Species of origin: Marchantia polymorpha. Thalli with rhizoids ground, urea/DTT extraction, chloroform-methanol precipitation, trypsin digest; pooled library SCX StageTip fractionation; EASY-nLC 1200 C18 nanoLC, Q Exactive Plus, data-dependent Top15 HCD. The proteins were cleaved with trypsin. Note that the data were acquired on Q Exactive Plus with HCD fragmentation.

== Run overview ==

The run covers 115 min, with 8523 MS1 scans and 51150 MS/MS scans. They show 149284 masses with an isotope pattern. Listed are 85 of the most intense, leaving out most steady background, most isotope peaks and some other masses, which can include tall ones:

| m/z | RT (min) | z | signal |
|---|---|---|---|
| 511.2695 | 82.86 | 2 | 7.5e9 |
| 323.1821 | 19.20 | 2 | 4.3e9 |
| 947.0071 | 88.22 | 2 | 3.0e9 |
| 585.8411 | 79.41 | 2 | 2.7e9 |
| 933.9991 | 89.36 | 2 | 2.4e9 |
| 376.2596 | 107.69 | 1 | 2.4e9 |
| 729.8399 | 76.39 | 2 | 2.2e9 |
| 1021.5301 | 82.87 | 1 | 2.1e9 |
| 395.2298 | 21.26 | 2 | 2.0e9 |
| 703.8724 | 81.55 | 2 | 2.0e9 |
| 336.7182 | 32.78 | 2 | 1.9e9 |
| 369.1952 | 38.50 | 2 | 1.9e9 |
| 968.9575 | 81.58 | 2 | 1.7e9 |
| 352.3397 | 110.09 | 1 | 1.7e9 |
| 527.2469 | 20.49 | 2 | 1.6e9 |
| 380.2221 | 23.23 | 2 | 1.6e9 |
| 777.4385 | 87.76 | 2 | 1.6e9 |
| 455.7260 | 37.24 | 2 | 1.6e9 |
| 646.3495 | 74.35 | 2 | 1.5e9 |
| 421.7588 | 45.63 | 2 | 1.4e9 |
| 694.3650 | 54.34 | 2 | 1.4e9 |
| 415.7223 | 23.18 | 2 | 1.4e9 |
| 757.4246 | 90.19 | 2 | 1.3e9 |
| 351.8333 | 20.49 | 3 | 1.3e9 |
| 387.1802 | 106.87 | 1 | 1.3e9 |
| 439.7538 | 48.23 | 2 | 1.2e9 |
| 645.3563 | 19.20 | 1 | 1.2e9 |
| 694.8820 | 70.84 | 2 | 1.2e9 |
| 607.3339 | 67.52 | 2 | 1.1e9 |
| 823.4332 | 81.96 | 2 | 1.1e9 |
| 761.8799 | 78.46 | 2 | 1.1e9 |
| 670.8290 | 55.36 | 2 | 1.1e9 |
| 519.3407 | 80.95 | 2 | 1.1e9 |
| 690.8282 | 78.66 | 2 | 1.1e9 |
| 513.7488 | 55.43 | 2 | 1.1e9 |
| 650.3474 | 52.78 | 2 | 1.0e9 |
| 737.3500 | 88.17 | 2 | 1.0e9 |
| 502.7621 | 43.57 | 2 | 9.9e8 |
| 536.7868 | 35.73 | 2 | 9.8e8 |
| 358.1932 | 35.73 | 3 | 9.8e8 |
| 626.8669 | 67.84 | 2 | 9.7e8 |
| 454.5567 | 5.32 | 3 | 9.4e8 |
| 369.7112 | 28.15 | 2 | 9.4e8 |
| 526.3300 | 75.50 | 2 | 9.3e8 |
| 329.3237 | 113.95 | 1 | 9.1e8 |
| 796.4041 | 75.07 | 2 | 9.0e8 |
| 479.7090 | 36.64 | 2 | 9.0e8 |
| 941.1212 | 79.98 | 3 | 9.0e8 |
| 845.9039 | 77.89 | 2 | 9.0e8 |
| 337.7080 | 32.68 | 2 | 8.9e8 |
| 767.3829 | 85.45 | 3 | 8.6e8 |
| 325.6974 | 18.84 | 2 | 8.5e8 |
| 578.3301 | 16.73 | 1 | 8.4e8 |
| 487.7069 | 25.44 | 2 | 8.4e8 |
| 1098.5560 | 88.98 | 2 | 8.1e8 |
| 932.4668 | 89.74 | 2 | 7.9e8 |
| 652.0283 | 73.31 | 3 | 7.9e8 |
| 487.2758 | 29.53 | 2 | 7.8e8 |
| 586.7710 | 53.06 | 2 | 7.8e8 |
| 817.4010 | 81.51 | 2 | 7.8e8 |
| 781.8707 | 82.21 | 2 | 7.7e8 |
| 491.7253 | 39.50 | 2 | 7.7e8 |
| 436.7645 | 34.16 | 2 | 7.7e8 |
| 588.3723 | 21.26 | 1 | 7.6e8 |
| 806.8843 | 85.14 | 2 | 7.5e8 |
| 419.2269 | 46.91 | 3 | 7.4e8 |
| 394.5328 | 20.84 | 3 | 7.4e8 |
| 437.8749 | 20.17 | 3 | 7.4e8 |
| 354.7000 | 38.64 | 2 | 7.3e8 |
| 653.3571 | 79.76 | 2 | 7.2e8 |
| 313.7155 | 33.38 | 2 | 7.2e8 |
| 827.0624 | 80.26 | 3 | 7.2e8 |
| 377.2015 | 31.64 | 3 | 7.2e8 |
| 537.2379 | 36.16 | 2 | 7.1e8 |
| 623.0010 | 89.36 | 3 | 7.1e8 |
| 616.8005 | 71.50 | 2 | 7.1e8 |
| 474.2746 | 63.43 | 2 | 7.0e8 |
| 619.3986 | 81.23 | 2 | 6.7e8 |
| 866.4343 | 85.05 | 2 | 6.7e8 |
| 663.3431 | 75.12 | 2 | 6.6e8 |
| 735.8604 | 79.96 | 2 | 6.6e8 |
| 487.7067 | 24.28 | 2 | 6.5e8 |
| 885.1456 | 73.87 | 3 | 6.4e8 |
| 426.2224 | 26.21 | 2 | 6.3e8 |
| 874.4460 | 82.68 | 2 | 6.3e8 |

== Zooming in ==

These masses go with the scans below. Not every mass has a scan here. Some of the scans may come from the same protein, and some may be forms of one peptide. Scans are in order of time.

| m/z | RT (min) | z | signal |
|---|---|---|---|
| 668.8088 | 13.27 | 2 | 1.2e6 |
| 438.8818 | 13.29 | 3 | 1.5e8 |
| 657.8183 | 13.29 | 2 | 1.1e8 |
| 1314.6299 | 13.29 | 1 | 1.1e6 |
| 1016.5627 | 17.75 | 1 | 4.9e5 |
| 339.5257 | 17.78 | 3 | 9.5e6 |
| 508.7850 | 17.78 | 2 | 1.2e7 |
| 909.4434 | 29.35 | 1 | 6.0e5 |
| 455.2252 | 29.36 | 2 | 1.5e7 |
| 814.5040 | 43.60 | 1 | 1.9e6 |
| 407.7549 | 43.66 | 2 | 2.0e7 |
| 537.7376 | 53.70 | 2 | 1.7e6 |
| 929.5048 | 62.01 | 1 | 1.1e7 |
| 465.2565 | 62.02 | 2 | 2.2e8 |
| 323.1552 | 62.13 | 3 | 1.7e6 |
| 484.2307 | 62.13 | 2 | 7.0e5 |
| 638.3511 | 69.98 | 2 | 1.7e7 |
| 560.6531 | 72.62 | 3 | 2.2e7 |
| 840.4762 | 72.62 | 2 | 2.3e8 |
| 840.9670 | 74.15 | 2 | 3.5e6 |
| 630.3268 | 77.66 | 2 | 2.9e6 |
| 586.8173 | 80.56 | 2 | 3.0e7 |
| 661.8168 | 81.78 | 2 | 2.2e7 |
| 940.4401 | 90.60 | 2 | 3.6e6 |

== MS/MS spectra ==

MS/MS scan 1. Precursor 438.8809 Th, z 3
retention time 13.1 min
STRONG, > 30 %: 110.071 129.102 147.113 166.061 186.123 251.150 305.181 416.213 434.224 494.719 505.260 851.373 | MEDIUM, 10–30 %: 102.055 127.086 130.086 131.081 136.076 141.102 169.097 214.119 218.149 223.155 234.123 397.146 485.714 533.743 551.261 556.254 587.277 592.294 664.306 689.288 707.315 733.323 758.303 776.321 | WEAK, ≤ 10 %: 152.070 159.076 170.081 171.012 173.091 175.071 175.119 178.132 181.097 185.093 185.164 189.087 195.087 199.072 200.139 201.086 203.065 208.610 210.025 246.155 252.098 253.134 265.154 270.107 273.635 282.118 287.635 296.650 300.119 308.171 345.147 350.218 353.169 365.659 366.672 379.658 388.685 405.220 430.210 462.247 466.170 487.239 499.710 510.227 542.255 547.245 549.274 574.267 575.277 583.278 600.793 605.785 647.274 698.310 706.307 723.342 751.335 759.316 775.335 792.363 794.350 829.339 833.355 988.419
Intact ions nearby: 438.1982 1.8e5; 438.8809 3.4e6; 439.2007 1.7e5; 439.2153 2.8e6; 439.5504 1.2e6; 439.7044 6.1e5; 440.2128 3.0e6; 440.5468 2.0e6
Fragment ions: {"147.113": "y1 +K", "218.149": "y2 +A", "305.181": "y3 +S", "434.224": "y4 +E", "505.260": "y5 +A", "253.134": "y5^2+", "592.294": "y6 +S", "296.650": "y6^2+", "707.315": "y7 +D", "794.350": "y8 +S", "851.373": "y9 +G", "494.719": "y10^2+ +H", "551.261": "y11^2+ +I", "600.793": "y12^2+ +V", "214.119": "b2 +NV", "723.342": "b7", "129.102": "y1-H2O", "130.086": "y1-NH3", "200.139": "y2-H2O", "416.213": "y4-H2O", "208.610": "y4-H2O^2+", "833.355": "y9-H2O", "485.714": "y10-H2O^2+", "542.255": "y11-H2O^2+", "706.307": "b7-NH3", "353.169": "b7-H2O^2+", "792.363": "b8-H2O", "186.123": "a2", "131.081": "int(SA-CO)", "159.076": "int(SA)", "173.091": "int(AE-CO)", "175.071": "int(SD-CO)", "195.087": "int(HG)", "201.086": "int(AE)", "203.065": "int(SD)", "223.155": "int(IH-CO)", "251.150": "int(IH)", "282.118": "int(HGS)", "308.171": "int(IHG)", "350.218": "int(VIH)", "397.146": "int(HGSD)", "102.055": "E immonium", "110.071": "H immonium"}
Best hit: NVIHGSDSAESAK
Assignment confidence: 0.99
Lower-ranked matches: none close

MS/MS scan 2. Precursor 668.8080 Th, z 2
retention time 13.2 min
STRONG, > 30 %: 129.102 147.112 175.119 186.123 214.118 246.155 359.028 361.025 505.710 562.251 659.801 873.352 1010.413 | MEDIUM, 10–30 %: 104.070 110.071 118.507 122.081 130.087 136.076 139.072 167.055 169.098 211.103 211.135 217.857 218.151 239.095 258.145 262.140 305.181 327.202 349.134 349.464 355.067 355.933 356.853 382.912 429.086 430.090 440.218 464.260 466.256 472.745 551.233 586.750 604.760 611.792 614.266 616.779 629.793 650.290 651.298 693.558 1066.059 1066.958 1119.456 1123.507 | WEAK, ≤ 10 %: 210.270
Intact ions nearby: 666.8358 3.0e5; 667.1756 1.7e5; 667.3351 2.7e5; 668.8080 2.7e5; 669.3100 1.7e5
Compared with scan 1, this peptide measures about 21.98 Da heavier. Shared peaks include that scan's b2, y1, y2 and y3. Shifted by that mass, divided by the ion's charge: that scan's y9 to 873.352, y10^2+ to 505.710, y11^2+ to 562.251, y12^2+ to 611.792.
Fragment ions: {"147.112": "y1 +K", "218.151": "y2 +A", "305.181": "y3 +S", "873.352": "y9", "1010.413": "y10 +H", "505.710": "y10^2+", "1123.507": "y11 +I", "562.251": "y11^2+", "611.792": "y12^2+ +V", "214.118": "b2 +NV", "327.202": "b3 +I", "464.260": "b4 +H", "1119.456": "b11", "129.102": "y1-H2O", "130.087": "y1-NH3", "551.233": "b11-H2O^2+", "586.750": "b12-H2O^2+", "186.123": "a2", "659.801": "precursor-H2O^2+", "110.071": "H immonium"}
Best hit: NVIHGSDSAESAK plus a sodium ion in place of a proton (+21.982 Da), site not determined
Assignment confidence: 0.90
Lower-ranked matches: none close

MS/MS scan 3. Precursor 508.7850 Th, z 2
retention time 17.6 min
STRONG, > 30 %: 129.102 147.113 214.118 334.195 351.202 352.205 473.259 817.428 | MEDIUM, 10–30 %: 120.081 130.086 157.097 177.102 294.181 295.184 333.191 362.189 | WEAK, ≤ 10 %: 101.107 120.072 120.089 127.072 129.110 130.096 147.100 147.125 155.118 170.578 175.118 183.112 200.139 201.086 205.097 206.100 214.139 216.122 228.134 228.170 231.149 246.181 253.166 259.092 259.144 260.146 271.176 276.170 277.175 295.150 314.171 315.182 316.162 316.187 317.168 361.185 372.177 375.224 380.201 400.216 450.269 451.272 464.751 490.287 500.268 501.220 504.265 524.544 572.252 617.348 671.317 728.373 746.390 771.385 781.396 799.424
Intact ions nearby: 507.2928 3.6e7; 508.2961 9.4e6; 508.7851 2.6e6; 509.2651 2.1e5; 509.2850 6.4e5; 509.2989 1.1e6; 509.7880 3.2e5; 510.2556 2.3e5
Fragment ions: {"147.113": "y1 +K", "246.181": "y2 +V", "375.224": "y3 +E", "504.265": "y4 +E", "617.348": "y5 +I", "746.390": "y6 +E", "817.428": "y7 +A", "200.139": "b2 +AK", "271.176": "b3 +A", "400.216": "b4 +E", "771.385": "b7 +IEE", "129.102": "y1-H2O", "130.086": "y1-NH3", "228.170": "y2-H2O", "728.373": "y6-H2O", "799.424": "y7-H2O", "464.751": "y8-NH3^2+", "183.112": "b2-NH3", "253.166": "b3-H2O", "500.268": "precursor-NH3^2+", "314.171": "int(AEI)", "372.177": "int(EIE)", "501.220": "int(EIEE)", "101.107": "K immonium"}
Best hit: AKAEIEEVK
Assignment confidence: 0.99
Lower-ranked matches: none close

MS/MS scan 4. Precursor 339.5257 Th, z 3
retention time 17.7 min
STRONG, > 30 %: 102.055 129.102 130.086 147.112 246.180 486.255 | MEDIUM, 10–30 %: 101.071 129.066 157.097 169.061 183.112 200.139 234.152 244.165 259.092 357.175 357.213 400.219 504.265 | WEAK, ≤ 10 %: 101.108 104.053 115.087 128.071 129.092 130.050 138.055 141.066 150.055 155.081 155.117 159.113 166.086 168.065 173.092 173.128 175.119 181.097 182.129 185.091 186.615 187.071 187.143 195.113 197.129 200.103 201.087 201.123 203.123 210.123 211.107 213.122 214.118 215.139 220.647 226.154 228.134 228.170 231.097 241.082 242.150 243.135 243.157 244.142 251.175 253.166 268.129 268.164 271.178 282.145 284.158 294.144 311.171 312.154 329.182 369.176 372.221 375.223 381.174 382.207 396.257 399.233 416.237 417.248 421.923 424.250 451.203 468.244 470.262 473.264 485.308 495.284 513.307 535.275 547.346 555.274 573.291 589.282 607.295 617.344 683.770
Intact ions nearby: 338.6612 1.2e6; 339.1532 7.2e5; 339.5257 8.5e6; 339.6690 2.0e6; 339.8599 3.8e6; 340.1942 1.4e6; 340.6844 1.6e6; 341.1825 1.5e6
Same neutral mass as scan 3, at another charge and at about the same time. Recurring here: that scan's b2, b3, b4, y1, y2, y3, y4 and y5.
Fragment ions: {"147.112": "y1 +K", "246.180": "y2 +V", "375.223": "y3 +E", "504.265": "y4 +E", "617.344": "y5 +I", "473.264": "y8^2+ +KAE", "200.139": "b2 +AK", "271.178": "b3 +A", "400.219": "b4 +E", "513.307": "b5 +I", "129.102": "y1-H2O", "130.086": "y1-NH3", "228.170": "y2-H2O", "357.213": "y3-H2O", "486.255": "y4-H2O", "182.129": "b2-H2O", "183.112": "b2-NH3", "253.166": "b3-H2O", "382.207": "b4-H2O", "372.221": "a4", "485.308": "a5", "311.171": "int(KAE-H2O)", "329.182": "int(KAE)", "101.108": "K immonium", "102.055": "E immonium"}
Best hit: AKAEIEEVK
Assignment confidence: 0.99
Lower-ranked matches: none close

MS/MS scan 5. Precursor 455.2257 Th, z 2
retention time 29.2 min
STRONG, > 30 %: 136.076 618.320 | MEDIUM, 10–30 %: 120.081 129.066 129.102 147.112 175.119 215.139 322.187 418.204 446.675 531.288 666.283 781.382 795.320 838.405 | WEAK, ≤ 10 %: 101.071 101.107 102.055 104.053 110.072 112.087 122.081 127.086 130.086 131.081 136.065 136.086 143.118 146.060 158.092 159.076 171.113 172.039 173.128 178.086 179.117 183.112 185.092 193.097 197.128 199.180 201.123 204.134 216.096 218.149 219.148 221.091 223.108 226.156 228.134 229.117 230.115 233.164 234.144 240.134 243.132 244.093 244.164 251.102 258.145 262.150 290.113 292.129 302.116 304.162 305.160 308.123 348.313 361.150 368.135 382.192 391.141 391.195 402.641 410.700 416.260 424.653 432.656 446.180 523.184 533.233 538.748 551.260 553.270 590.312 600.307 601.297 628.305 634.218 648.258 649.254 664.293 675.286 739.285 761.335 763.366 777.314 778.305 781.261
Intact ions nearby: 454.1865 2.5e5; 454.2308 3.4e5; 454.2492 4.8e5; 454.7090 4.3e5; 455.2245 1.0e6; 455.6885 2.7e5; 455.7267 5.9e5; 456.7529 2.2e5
Fragment ions: {"175.119": "y1 +R", "304.162": "y2 +E", "418.204": "y3 +N", "531.288": "y4 +L", "618.320": "y5 +S", "781.382": "y6 +Y", "391.195": "y6^2+", "838.405": "y7 +G", "129.066": "b2 +AG", "292.129": "b3 +Y", "158.092": "y1-NH3", "600.307": "y5-H2O", "601.297": "y5-NH3", "763.366": "y6-H2O", "382.192": "y6-H2O^2+", "410.700": "y7-H2O^2+", "361.150": "b4-H2O", "101.071": "a2", "173.128": "int(SL-CO)", "183.112": "int(SL-H2O)", "193.097": "int(GY-CO)", "201.123": "int(SL)", "216.096": "int(NE-CO)", "221.091": "int(GY)", "223.108": "int(YS-CO)", "228.134": "int(LN)", "244.093": "int(NE)", "251.102": "int(YS)", "290.113": "int(GYS-H2O)", "308.123": "int(GYS)", "102.055": "E immonium", "112.087": "R-NH3 immonium", "136.076": "Y immonium"}
Best hit: AGYSLNER
Assignment confidence: 0.99
Lower-ranked matches: none close

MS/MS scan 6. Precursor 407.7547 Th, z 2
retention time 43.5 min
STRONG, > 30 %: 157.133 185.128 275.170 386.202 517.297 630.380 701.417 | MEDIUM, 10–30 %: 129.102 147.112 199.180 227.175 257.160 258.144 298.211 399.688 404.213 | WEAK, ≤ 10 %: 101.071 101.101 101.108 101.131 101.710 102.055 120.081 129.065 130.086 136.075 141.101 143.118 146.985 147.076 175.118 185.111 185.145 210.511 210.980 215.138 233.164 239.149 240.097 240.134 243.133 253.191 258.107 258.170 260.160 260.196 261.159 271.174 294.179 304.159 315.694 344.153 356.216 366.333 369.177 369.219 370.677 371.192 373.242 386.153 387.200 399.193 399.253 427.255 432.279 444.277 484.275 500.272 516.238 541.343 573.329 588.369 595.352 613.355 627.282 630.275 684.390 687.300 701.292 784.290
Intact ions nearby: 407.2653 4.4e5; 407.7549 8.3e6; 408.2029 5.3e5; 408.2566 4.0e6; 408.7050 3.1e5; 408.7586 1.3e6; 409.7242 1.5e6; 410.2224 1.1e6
Fragment ions: {"147.112": "y1 +K", "275.170": "y2 +Q", "404.213": "y3 +E", "517.297": "y4 +I", "630.380": "y5 +L", "315.694": "y5^2+", "701.417": "y6 +A", "185.128": "b2 +LA", "298.211": "b3 +L", "129.102": "y1-H2O", "130.086": "y1-NH3", "257.160": "y2-H2O", "258.144": "y2-NH3", "386.202": "y3-H2O", "500.272": "y4-NH3", "613.355": "y5-NH3", "684.390": "y6-NH3", "157.133": "a2", "199.180": "int(LI-CO)", "215.138": "int(IE-CO)", "227.175": "int(LI)", "240.097": "int(EQ-H2O)", "243.133": "int(IE)", "258.107": "int(EQ)", "356.216": "int(LIE)", "371.192": "int(IEQ)", "427.255": "int(ALIE)", "484.275": "int(LIEQ)", "101.071": "Q immonium", "101.108": "K immonium", "102.055": "E immonium"}
Best hit: LALIEQK
Assignment confidence: 0.99
Lower-ranked matches: none close

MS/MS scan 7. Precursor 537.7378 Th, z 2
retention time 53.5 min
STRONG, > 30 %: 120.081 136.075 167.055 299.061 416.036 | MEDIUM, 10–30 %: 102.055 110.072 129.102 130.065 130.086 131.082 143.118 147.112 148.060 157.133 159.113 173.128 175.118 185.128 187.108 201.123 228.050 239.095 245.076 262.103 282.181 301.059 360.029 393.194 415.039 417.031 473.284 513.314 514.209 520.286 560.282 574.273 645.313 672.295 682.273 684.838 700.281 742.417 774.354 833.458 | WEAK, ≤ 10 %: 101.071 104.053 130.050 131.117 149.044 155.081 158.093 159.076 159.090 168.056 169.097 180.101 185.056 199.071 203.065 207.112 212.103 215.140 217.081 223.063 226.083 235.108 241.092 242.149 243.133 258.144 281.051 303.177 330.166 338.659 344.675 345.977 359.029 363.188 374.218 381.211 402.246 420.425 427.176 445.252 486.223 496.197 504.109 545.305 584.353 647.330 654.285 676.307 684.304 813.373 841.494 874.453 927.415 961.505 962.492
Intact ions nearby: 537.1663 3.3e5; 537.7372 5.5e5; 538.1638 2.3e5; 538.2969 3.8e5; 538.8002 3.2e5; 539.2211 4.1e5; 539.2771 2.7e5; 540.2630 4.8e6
Fragment ions: {"148.060": "y1 +E", "262.103": "y2 +N", "159.076": "b2 +SA", "427.176": "b4 +MH", "514.209": "b5 +S", "700.281": "b6 +W", "813.373": "b7 +I", "927.415": "b8 +N", "130.050": "y1-H2O", "245.076": "y2-NH3", "496.197": "b5-H2O", "682.273": "b6-H2O", "131.082": "a2", "672.295": "a6", "102.055": "E immonium", "104.053": "M immonium", "110.072": "H immonium", "159.090": "W immonium"}
Best hit: SAMHSWINE
Assignment confidence: 0.99
Lower-ranked matches: none close

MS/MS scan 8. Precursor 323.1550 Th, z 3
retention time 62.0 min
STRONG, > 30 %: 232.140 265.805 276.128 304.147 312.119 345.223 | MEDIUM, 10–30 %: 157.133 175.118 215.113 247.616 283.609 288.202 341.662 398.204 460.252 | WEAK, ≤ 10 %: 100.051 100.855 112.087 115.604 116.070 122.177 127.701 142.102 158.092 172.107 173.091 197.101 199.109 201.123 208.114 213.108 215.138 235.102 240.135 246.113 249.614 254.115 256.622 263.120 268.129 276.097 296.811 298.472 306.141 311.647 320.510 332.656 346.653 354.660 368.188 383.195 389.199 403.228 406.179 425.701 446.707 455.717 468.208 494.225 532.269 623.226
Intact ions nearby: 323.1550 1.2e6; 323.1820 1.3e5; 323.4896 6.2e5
Fragment ions: {"175.118": "y1 +R", "232.140": "y2 +G", "345.223": "y3 +I", "306.141": "y5^2+ +ID[+37.9469]", "341.662": "y6^2+ +A", "398.204": "y7^2+ +L", "265.805": "y7^3+", "455.717": "y8^2+ +D", "304.147": "y8^3+", "623.226": "b6", "158.092": "y1-NH3", "215.113": "y2-NH3", "332.656": "y6-H2O^2+", "389.199": "y7-H2O^2+", "268.129": "b3-H2O", "112.087": "R-NH3 immonium"}
Best hit: GDLAIDIGR, carrying a calcium ion in place of two protons (+37.947 Da) at an undetermined site
Assignment confidence: 0.90
Lower-ranked matches: none close

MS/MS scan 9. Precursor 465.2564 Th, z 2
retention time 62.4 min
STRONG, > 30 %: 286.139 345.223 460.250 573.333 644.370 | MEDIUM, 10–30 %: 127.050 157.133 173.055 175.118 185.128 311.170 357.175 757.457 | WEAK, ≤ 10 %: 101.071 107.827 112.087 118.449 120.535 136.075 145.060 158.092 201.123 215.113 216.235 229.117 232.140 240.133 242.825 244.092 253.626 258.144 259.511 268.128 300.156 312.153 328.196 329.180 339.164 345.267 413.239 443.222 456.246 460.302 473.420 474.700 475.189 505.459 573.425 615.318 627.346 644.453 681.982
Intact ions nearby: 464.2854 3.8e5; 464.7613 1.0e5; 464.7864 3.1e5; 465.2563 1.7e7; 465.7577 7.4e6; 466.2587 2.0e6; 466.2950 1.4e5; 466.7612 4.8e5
Compared with scan 8, the neutral mass is about 37.94 Da lighter. The peaks in common include scan 8's y1, y2 and y3.
Fragment ions: {"175.118": "y1 +R", "232.140": "y2 +G", "345.223": "y3 +I", "460.250": "y4 +D", "573.333": "y5 +I", "644.370": "y6 +A", "757.457": "y7 +L", "173.055": "b2 +GD", "286.139": "b3 +L", "357.175": "b4 +A", "158.092": "y1-NH3", "215.113": "y2-NH3", "328.196": "y3-NH3", "443.222": "y4-NH3", "627.346": "y6-NH3", "268.128": "b3-H2O", "339.164": "b4-H2O", "145.060": "a2", "258.144": "a3", "329.180": "a4", "456.246": "precursor-H2O^2+", "157.133": "int(LA-CO)", "185.128": "int(LA)", "201.123": "int(DL-CO)", "229.117": "int(DL)", "300.156": "int(DLA)", "413.239": "int(DLAI)", "112.087": "R-NH3 immonium"}
Best hit: GDLAIDIGR
Assignment confidence: 0.99
Lower-ranked matches: none close

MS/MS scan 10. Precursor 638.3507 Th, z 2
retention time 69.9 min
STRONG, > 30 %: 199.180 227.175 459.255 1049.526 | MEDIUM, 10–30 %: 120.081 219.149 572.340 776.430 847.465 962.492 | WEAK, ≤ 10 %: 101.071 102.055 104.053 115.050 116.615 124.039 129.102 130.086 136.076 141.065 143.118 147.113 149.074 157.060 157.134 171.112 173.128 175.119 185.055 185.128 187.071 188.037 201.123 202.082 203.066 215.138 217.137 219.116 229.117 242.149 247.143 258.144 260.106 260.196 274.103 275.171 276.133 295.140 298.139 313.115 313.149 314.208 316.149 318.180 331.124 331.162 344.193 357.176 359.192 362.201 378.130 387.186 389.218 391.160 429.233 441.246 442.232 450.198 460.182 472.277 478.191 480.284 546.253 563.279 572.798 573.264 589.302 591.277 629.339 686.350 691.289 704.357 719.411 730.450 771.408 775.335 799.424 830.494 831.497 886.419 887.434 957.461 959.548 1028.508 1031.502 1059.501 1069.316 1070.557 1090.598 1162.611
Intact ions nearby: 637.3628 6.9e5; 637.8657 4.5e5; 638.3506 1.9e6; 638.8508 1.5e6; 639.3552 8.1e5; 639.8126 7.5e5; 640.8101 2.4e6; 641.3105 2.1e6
Fragment ions: {"147.113": "y1 +K", "275.171": "y2 +Q", "362.201": "y3 +S", "459.255": "y4 +P", "572.340": "y5 +I", "719.411": "y6 +F", "776.430": "y7 +G", "847.465": "y8 +A", "962.492": "y9 +D", "1049.526": "y10 +S", "1162.611": "y11 +L", "227.175": "b2 +IL", "314.208": "b3 +S", "429.233": "b4 +D", "704.357": "b7 +AGF", "129.102": "y1-H2O", "130.086": "y1-NH3", "258.144": "y2-NH3", "344.193": "y3-H2O", "441.246": "y4-H2O", "442.232": "y4-NH3", "572.798": "y11-H2O^2+", "686.350": "b7-H2O", "199.180": "a2", "629.339": "precursor-H2O^2+", "173.128": "int(LS-CO)", "185.055": "int(SD-H2O)", "187.071": "int(DA)", "201.123": "int(LS)", "203.066": "int(SD)", "274.103": "int(SDA)", "276.133": "int(AGF)", "295.140": "int(PSQ-H2O)", "298.139": "int(LSD-H2O)", "313.149": "int(PSQ)", "316.149": "int(LSD)", "331.124": "int(SDAG)", "387.186": "int(LSDA)", "391.160": "int(DAGF)", "101.071": "Q immonium", "120.081": "F immonium"}
Best hit: ILSDAGFIPSQK
Assignment confidence: 0.99
Lower-ranked matches: none close
Apparently also in the isolation window: FVAADGYAGLYK, charge 2, m/z 637.82; its peaks: b2 247.143, b3 318.180, b4 389.218, y4 480.284, y7 771.408, y9 957.461, y10 1028.508

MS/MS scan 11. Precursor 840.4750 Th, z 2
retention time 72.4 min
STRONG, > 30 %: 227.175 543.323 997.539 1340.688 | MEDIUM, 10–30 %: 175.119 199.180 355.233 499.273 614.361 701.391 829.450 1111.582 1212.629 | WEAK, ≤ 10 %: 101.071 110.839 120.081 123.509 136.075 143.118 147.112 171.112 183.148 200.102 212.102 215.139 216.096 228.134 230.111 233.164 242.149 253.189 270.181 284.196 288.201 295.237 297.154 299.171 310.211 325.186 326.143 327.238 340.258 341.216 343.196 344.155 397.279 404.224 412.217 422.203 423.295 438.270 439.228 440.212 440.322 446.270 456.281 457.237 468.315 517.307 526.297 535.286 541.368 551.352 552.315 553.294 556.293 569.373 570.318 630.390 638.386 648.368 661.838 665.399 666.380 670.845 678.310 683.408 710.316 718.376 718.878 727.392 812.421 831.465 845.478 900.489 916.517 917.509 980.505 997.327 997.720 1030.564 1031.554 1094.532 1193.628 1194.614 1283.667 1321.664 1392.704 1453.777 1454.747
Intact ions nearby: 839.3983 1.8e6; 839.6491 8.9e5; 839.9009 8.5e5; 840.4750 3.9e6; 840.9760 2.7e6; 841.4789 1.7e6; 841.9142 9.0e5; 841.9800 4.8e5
Fragment ions: {"175.119": "y1 +R", "288.201": "y2 +I", "446.270": "y4 +GT", "543.323": "y5 +P", "614.361": "y6 +A", "701.391": "y7 +S", "829.450": "y8 +Q", "900.489": "y9 +A", "997.539": "y10 +P", "499.273": "y10^2+", "1111.582": "y11 +N", "556.293": "y11^2+", "1212.629": "y12 +T", "1283.667": "y13 +A", "1340.688": "y14 +G", "670.845": "y14^2+", "1453.777": "y15 +I", "727.392": "y15^2+", "227.175": "b2 +LL", "340.258": "b3 +I", "397.279": "b4 +G", "468.315": "b5 +A", "683.408": "b7 +TN", "526.297": "y5-NH3", "812.421": "y8-NH3", "980.505": "y10-NH3", "1194.614": "y12-H2O", "661.838": "y14-H2O^2+", "718.878": "y15-NH3^2+", "551.352": "b6-H2O", "665.399": "b7-H2O", "666.380": "b7-NH3", "199.180": "a2", "440.322": "a5", "831.465": "precursor-H2O^2+", "143.118": "int(IG-CO)", "171.112": "int(IG)", "200.102": "int(AQ)", "212.102": "int(NP)", "215.139": "int(TI)", "216.096": "int(TN)", "230.111": "int(GAT)", "242.149": "int(IGA)", "284.196": "int(LIG)", "297.154": "int(PAQ)", "343.196": "int(IGAT)", "344.155": "int(GATN)", "355.233": "int(LIGA)", "101.071": "Q immonium"}
Best hit: LLIGATNPAQSAPGTIR
Assignment confidence: 0.99
Lower-ranked matches: none close

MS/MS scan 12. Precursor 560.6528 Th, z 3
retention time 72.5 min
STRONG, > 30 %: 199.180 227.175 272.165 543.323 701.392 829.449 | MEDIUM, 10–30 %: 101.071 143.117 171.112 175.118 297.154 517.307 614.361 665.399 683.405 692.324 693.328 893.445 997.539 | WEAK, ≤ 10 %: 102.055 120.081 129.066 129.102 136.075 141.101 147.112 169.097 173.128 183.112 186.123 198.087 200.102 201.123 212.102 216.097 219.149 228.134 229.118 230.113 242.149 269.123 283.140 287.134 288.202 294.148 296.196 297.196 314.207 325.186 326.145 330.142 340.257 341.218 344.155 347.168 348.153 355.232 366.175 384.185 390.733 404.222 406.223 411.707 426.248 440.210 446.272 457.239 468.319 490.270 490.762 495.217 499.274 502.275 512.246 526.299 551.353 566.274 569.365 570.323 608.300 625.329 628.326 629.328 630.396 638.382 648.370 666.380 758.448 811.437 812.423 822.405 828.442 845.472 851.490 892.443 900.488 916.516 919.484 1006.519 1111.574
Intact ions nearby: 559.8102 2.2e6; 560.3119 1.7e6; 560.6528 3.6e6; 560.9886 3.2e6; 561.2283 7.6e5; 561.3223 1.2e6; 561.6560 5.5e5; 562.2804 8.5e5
Same neutral mass as scan 11, at another charge and at about the same time. Shared peaks include that scan's y5, y6, y7, y8, y9, y10, y10^2+ and y11.
Fragment ions: {"175.118": "y1 +R", "288.202": "y2 +I", "446.272": "y4 +GT", "543.323": "y5 +P", "272.165": "y5^2+", "614.361": "y6 +A", "701.392": "y7 +S", "829.449": "y8 +Q", "900.488": "y9 +A", "997.539": "y10 +P", "499.274": "y10^2+", "1111.574": "y11 +N", "227.175": "b2 +LL", "340.257": "b3 +I", "468.319": "b5 +GA", "569.365": "b6 +T", "683.405": "b7 +N", "851.490": "b9 +PA", "186.123": "y3-H2O^2+", "526.299": "y5-NH3", "811.437": "y8-H2O", "812.423": "y8-NH3", "406.223": "y8-H2O^2+", "490.270": "y10-H2O^2+", "490.762": "y10-NH3^2+", "551.353": "b6-H2O", "665.399": "b7-H2O", "666.380": "b7-NH3", "199.180": "a2", "129.066": "int(GA)", "141.101": "int(PA-CO)", "143.117": "int(IG-CO)", "169.097": "int(PA)", "171.112": "int(IG)", "198.087": "int(TN-H2O)", "200.102": "int(AQ)", "212.102": "int(NP)", "216.097": "int(TN)", "230.113": "int(GAT)", "242.149": "int(IGA)", "269.123": "int(ATN-H2O)", "283.140": "int(NPA)", "287.134": "int(ATN)", "297.154": "int(PAQ)", "344.155": "int(GATN)", "355.232": "int(LIGA)", "384.185": "int(ATNP)", "101.071": "Q immonium"}
Best hit: LLIGATNPAQSAPGTIR
Assignment confidence: 0.99
Lower-ranked matches: none close

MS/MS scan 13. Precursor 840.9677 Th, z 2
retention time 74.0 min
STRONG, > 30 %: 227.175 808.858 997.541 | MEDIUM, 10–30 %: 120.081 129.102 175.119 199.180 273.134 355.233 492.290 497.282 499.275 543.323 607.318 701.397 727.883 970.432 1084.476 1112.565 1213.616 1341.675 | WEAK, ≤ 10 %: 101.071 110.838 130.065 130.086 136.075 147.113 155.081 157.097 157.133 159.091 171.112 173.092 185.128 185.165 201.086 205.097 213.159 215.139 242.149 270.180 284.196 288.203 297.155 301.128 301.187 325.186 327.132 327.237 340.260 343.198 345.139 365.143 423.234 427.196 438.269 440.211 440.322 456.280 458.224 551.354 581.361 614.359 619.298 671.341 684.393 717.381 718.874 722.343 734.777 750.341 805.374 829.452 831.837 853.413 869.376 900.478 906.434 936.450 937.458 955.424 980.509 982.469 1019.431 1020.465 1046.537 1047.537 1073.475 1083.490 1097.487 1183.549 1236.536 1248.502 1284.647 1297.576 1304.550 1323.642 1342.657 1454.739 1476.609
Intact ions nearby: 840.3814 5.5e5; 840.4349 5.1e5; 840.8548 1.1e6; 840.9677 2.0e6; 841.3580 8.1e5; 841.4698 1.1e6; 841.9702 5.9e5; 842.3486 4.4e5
Against scan 12, this peptide measures about 0.98 Da heavier. The peaks in common include scan 12's y1, y2, y5, y6, y7, y8, y10 and y10^2+. Moved by the same mass: scan 12's b7 to 684.393, y11 to 1112.565.
Fragment ions: {"175.119": "y1 +R", "288.203": "y2 +I", "543.323": "y5 +PGT", "614.359": "y6 +A", "701.397": "y7 +S", "829.452": "y8 +Q", "997.541": "y10 +PA", "499.275": "y10^2+", "1112.565": "y11 +N[+0.9840]", "1213.616": "y12 +T", "607.318": "y12^2+", "1284.647": "y13 +A", "1341.675": "y14 +G", "671.341": "y14^2+", "727.883": "y15^2+ +I", "227.175": "b2 +LL", "340.260": "b3 +I", "684.393": "b7", "980.509": "y10-NH3", "718.874": "y15-H2O^2+", "551.354": "b6-H2O", "199.180": "a2", "155.081": "int(PG)", "171.112": "int(IG)", "173.092": "int(AT)", "215.139": "int(TI)", "242.149": "int(IGA)", "284.196": "int(LIG)", "297.155": "int(PAQ)", "343.198": "int(IGAT)", "345.139": "int(GATN[+0.9840])", "355.233": "int(LIGA)", "101.071": "Q immonium"}
Best hit: LLIGATN[+0.9840]PAQSAPGTIR
Assignment confidence: 0.99
Lower-ranked matches: none close

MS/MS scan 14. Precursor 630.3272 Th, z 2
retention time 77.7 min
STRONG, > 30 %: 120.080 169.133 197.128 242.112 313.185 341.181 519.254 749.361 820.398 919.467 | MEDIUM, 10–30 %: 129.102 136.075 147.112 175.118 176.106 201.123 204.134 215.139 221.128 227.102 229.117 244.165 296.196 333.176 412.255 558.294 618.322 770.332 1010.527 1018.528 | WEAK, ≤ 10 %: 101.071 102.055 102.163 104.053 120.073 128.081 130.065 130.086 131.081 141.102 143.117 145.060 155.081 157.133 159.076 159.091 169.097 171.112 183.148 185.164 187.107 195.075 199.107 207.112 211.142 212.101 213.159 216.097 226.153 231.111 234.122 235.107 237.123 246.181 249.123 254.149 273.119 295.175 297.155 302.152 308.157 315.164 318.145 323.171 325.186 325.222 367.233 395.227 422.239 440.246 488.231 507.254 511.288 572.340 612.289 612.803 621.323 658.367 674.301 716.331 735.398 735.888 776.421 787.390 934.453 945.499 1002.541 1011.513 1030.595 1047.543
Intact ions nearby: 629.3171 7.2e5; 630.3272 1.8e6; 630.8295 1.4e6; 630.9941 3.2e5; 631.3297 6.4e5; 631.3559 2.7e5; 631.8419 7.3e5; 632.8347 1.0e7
Fragment ions: {"147.112": "y1 +K", "204.134": "y2 +G", "333.176": "y3 +E", "519.254": "y4 +W", "618.322": "y5 +V", "749.361": "y6 +M", "820.398": "y7 +A", "919.467": "y8 +V", "1018.528": "y9 +V", "558.294": "y10^2+ +P", "145.060": "b2 +SG", "242.112": "b3 +P", "341.181": "b4 +V", "440.246": "b5 +V", "511.288": "b6 +A", "129.102": "y1-H2O", "130.086": "y1-NH3", "187.107": "y2-NH3", "315.164": "y3-H2O", "323.171": "b4-H2O", "422.239": "b5-H2O", "313.185": "a4", "412.255": "a5", "621.323": "precursor-H2O^2+", "254.149": "int(GPV)", "296.196": "int(PVV)", "302.152": "int(VAM)", "367.233": "int(PVVA)", "488.231": "int(AMVW)", "102.055": "E immonium", "104.053": "M immonium", "159.091": "W immonium"}
Best hit: SGPVVAMVWEGK
Assignment confidence: 0.99
Lower-ranked matches: none close

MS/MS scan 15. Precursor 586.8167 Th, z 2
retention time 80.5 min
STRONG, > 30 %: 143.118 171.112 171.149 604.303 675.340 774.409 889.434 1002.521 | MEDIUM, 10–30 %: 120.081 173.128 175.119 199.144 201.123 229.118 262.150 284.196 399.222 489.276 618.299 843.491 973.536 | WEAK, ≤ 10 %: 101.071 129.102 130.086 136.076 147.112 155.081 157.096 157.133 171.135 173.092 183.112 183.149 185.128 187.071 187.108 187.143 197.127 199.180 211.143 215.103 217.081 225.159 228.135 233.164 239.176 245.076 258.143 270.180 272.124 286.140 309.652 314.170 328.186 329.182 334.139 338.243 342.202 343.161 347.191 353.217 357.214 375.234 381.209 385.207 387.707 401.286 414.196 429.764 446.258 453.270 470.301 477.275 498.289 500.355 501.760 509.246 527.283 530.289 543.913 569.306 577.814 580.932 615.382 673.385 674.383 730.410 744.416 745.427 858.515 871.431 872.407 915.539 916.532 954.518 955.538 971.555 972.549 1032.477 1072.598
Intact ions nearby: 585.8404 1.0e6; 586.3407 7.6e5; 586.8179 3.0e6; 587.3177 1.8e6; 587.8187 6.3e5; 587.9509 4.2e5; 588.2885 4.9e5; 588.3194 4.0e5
Fragment ions: {"175.119": "y1 +R", "262.150": "y2 +S", "375.234": "y3 +L", "489.276": "y4 +N", "604.303": "y5 +D", "675.340": "y6 +A", "774.409": "y7 +V", "387.707": "y7^2+", "889.434": "y8 +D", "1002.521": "y9 +L", "501.760": "y9^2+", "171.112": "b2 +GL", "284.196": "b3 +L", "399.222": "b4 +D", "498.289": "b5 +V", "871.431": "y8-H2O", "872.407": "y8-NH3", "381.209": "b4-H2O", "143.118": "a2", "577.814": "precursor-H2O^2+", "173.128": "int(LS-CO)", "183.112": "int(LS-H2O)", "187.071": "int(AD)", "187.108": "int(DV-CO)", "201.123": "int(LS)", "215.103": "int(DV)", "228.135": "int(NL)", "229.118": "int(LD)", "286.140": "int(DVA)", "328.186": "int(LDV)", "342.202": "int(LLD)", "343.161": "int(DNL)", "414.196": "int(ADNL)"}
Best hit: GLLDVADNLSR
Assignment confidence: 0.99
Lower-ranked matches: none close

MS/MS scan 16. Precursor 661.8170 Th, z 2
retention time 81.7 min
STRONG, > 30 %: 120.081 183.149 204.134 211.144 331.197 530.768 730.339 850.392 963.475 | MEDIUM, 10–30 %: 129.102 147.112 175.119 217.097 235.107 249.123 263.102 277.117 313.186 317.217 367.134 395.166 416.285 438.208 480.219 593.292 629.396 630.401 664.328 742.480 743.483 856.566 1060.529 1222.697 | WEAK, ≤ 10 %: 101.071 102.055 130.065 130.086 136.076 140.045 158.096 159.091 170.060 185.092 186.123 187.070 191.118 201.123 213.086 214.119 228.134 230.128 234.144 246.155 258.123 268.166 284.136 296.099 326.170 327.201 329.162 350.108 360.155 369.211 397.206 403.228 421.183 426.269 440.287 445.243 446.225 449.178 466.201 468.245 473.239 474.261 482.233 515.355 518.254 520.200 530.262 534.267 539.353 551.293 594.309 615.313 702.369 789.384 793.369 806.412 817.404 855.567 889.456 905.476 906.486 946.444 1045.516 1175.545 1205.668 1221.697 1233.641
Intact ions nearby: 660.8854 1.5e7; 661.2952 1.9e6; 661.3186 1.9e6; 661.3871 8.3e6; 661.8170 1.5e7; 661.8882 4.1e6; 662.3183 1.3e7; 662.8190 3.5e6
Fragment ions: {"147.112": "y1 +K", "234.144": "y2 +S", "331.197": "y3 +P", "446.225": "y4 +D", "593.292": "y5 +F", "664.328": "y6 +A", "793.369": "y7 +E", "850.392": "y8 +G", "963.475": "y9 +L", "1060.529": "y10 +P", "530.768": "y10^2+", "1175.545": "y11 +D", "263.102": "b2 +FD", "360.155": "b3 +P", "473.239": "b4 +L", "530.262": "b5 +G", "730.339": "b7 +EA", "129.102": "y1-H2O", "130.086": "y1-NH3", "313.186": "y3-H2O", "946.444": "y9-NH3", "235.107": "a2", "445.243": "a4", "183.149": "int(PL-CO)", "185.092": "int(PS)", "187.070": "int(GE)", "211.144": "int(PL)", "213.086": "int(DP)", "268.166": "int(PLG)", "326.170": "int(DPL)", "397.206": "int(PLGE)", "468.245": "int(PLGEA)", "615.313": "int(PLGEAF)", "102.055": "E immonium", "120.081": "F immonium"}
Best hit: FDPLGEAFDPSK
Assignment confidence: 0.99
Lower-ranked matches: none close

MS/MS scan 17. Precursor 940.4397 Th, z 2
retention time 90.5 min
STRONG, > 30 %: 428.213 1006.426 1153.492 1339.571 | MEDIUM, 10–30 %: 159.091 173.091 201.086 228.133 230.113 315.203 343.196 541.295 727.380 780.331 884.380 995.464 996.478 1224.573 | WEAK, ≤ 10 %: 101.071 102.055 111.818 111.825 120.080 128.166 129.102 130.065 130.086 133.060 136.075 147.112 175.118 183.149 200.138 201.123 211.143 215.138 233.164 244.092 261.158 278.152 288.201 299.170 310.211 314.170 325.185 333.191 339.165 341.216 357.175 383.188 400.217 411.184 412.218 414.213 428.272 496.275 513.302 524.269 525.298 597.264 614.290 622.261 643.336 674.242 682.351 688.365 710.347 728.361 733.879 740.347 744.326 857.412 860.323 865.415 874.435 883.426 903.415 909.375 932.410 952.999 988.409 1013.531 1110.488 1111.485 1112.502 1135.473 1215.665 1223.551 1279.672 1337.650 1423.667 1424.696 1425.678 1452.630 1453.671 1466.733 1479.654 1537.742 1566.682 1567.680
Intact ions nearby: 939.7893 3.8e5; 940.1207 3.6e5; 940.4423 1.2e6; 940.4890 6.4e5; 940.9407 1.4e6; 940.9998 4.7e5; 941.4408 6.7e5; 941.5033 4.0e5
Fragment ions: {"147.112": "y1 +K", "333.191": "y2 +W", "622.261": "y4 +C[+57.0215]E", "780.331": "y6 +GT", "909.375": "y7 +E", "1006.426": "y8 +P", "1153.492": "y9 +F", "1339.571": "y10 +W", "201.086": "b2 +AE", "314.170": "b3 +I", "428.213": "b4 +N", "541.295": "b5 +L", "727.380": "b6 +W", "874.435": "b7 +F", "129.102": "y1-H2O", "130.086": "y1-NH3", "988.409": "y8-H2O", "1135.473": "y9-H2O", "411.184": "b4-NH3", "524.269": "b5-NH3", "710.347": "b6-NH3", "857.412": "b7-NH3", "173.091": "a2", "400.217": "a4", "513.302": "a5", "200.138": "int(IN-CO)", "228.133": "int(IN)", "339.165": "int(EIN-H2O)", "341.216": "int(INL)", "357.175": "int(EIN)", "414.213": "int(NLW)", "674.242": "int(PEGTC[+57.0215]E)", "102.055": "E immonium", "120.080": "F immonium", "159.091": "W immonium"}
Best hit: AEINLWFPEGTC[+57.0215]EWK
Assignment confidence: 0.99
Lower-ranked matches: none close

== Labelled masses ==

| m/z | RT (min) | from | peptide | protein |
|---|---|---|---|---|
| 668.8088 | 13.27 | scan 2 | NVIHGSDSAESAK plus a sodium ion in place of a proton (+21.982 Da), site not determined | nucleoside-diphosphate kinase (A0AAF6AQ45) |
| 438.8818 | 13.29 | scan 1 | NVIHGSDSAESAK | nucleoside-diphosphate kinase (A0AAF6AQ45) |
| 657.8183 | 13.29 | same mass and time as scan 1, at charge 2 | NVIHGSDSAESAK | nucleoside-diphosphate kinase (A0AAF6AQ45) |
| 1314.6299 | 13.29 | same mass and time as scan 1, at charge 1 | NVIHGSDSAESAK | nucleoside-diphosphate kinase (A0AAF6AQ45) |
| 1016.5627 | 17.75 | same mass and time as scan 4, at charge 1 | AKAEIEEVK | Uncharacterized protein (A0A176VQR3) |
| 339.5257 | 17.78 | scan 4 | AKAEIEEVK | Uncharacterized protein (A0A176VQR3) |
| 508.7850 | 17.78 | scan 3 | AKAEIEEVK | Uncharacterized protein (A0A176VQR3) |
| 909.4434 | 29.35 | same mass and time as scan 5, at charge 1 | AGYSLNER | GrpE protein homolog (A0AAF6C1G5) |
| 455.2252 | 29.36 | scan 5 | AGYSLNER | GrpE protein homolog (A0AAF6C1G5) |
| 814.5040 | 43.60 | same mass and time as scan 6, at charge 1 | LALIEQK | GrpE protein homolog (A0AAF6C1G5) |
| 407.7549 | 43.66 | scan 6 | LALIEQK | GrpE protein homolog (A0AAF6C1G5) |
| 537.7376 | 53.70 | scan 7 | SAMHSWINE | nucleoside-diphosphate kinase (A0AAF6AQ45) |
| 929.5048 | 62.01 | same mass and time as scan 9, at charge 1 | GDLAIDIGR | nucleoside-diphosphate kinase (A0AAF6AQ45) |
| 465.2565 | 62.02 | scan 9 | GDLAIDIGR | nucleoside-diphosphate kinase (A0AAF6AQ45) |
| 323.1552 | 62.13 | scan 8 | GDLAIDIGR + a calcium ion in place of two protons (+37.947 Da) (site open) | nucleoside-diphosphate kinase (A0AAF6AQ45) |
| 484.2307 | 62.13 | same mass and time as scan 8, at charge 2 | GDLAIDIGR plus a calcium ion in place of two protons (+37.947 Da), site not determined | nucleoside-diphosphate kinase (A0AAF6AQ45) |
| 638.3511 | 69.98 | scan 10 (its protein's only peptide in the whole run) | ILSDAGFIPSQK | Uncharacterized protein (A0A176VUB1) (rests on one peptide) |
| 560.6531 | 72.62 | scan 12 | LLIGATNPAQSAPGTIR | nucleoside-diphosphate kinase (A0AAF6AQ45) |
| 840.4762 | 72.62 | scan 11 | LLIGATNPAQSAPGTIR | nucleoside-diphosphate kinase (A0AAF6AQ45) |
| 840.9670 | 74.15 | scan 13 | LLIGATN[+0.9840]PAQSAPGTIR | nucleoside-diphosphate kinase (A0AAF6AQ45) |
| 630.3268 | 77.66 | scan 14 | SGPVVAMVWEGK | nucleoside-diphosphate kinase (A0AAF6AQ45) |
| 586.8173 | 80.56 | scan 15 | GLLDVADNLSR | GrpE protein homolog (A0AAF6C1G5) |
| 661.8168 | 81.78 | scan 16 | FDPLGEAFDPSK | GrpE protein homolog (A0AAF6C1G5) |
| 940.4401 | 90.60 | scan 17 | AEINLWFPEGTC[+57.0215]EWK | nucleoside-diphosphate kinase (A0AAF6AQ45) |

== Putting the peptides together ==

- Scans 1, 2, 7, 8, 9, 11, 12, 13, 14 and 17: 6 peptides of nucleoside-diphosphate kinase (Mp_1g14450, A0AAF6AQ45). These scans cover residues 68-79 and 87-149 of its 149 residues.
- Scans 5, 6, 15 and 16: 4 peptides of GrpE protein homolog (Mp_7g19490, A0AAF6C1G5). These scans cover residues 143-149, 192-202, 253-264 and 287-294 of its 309 residues.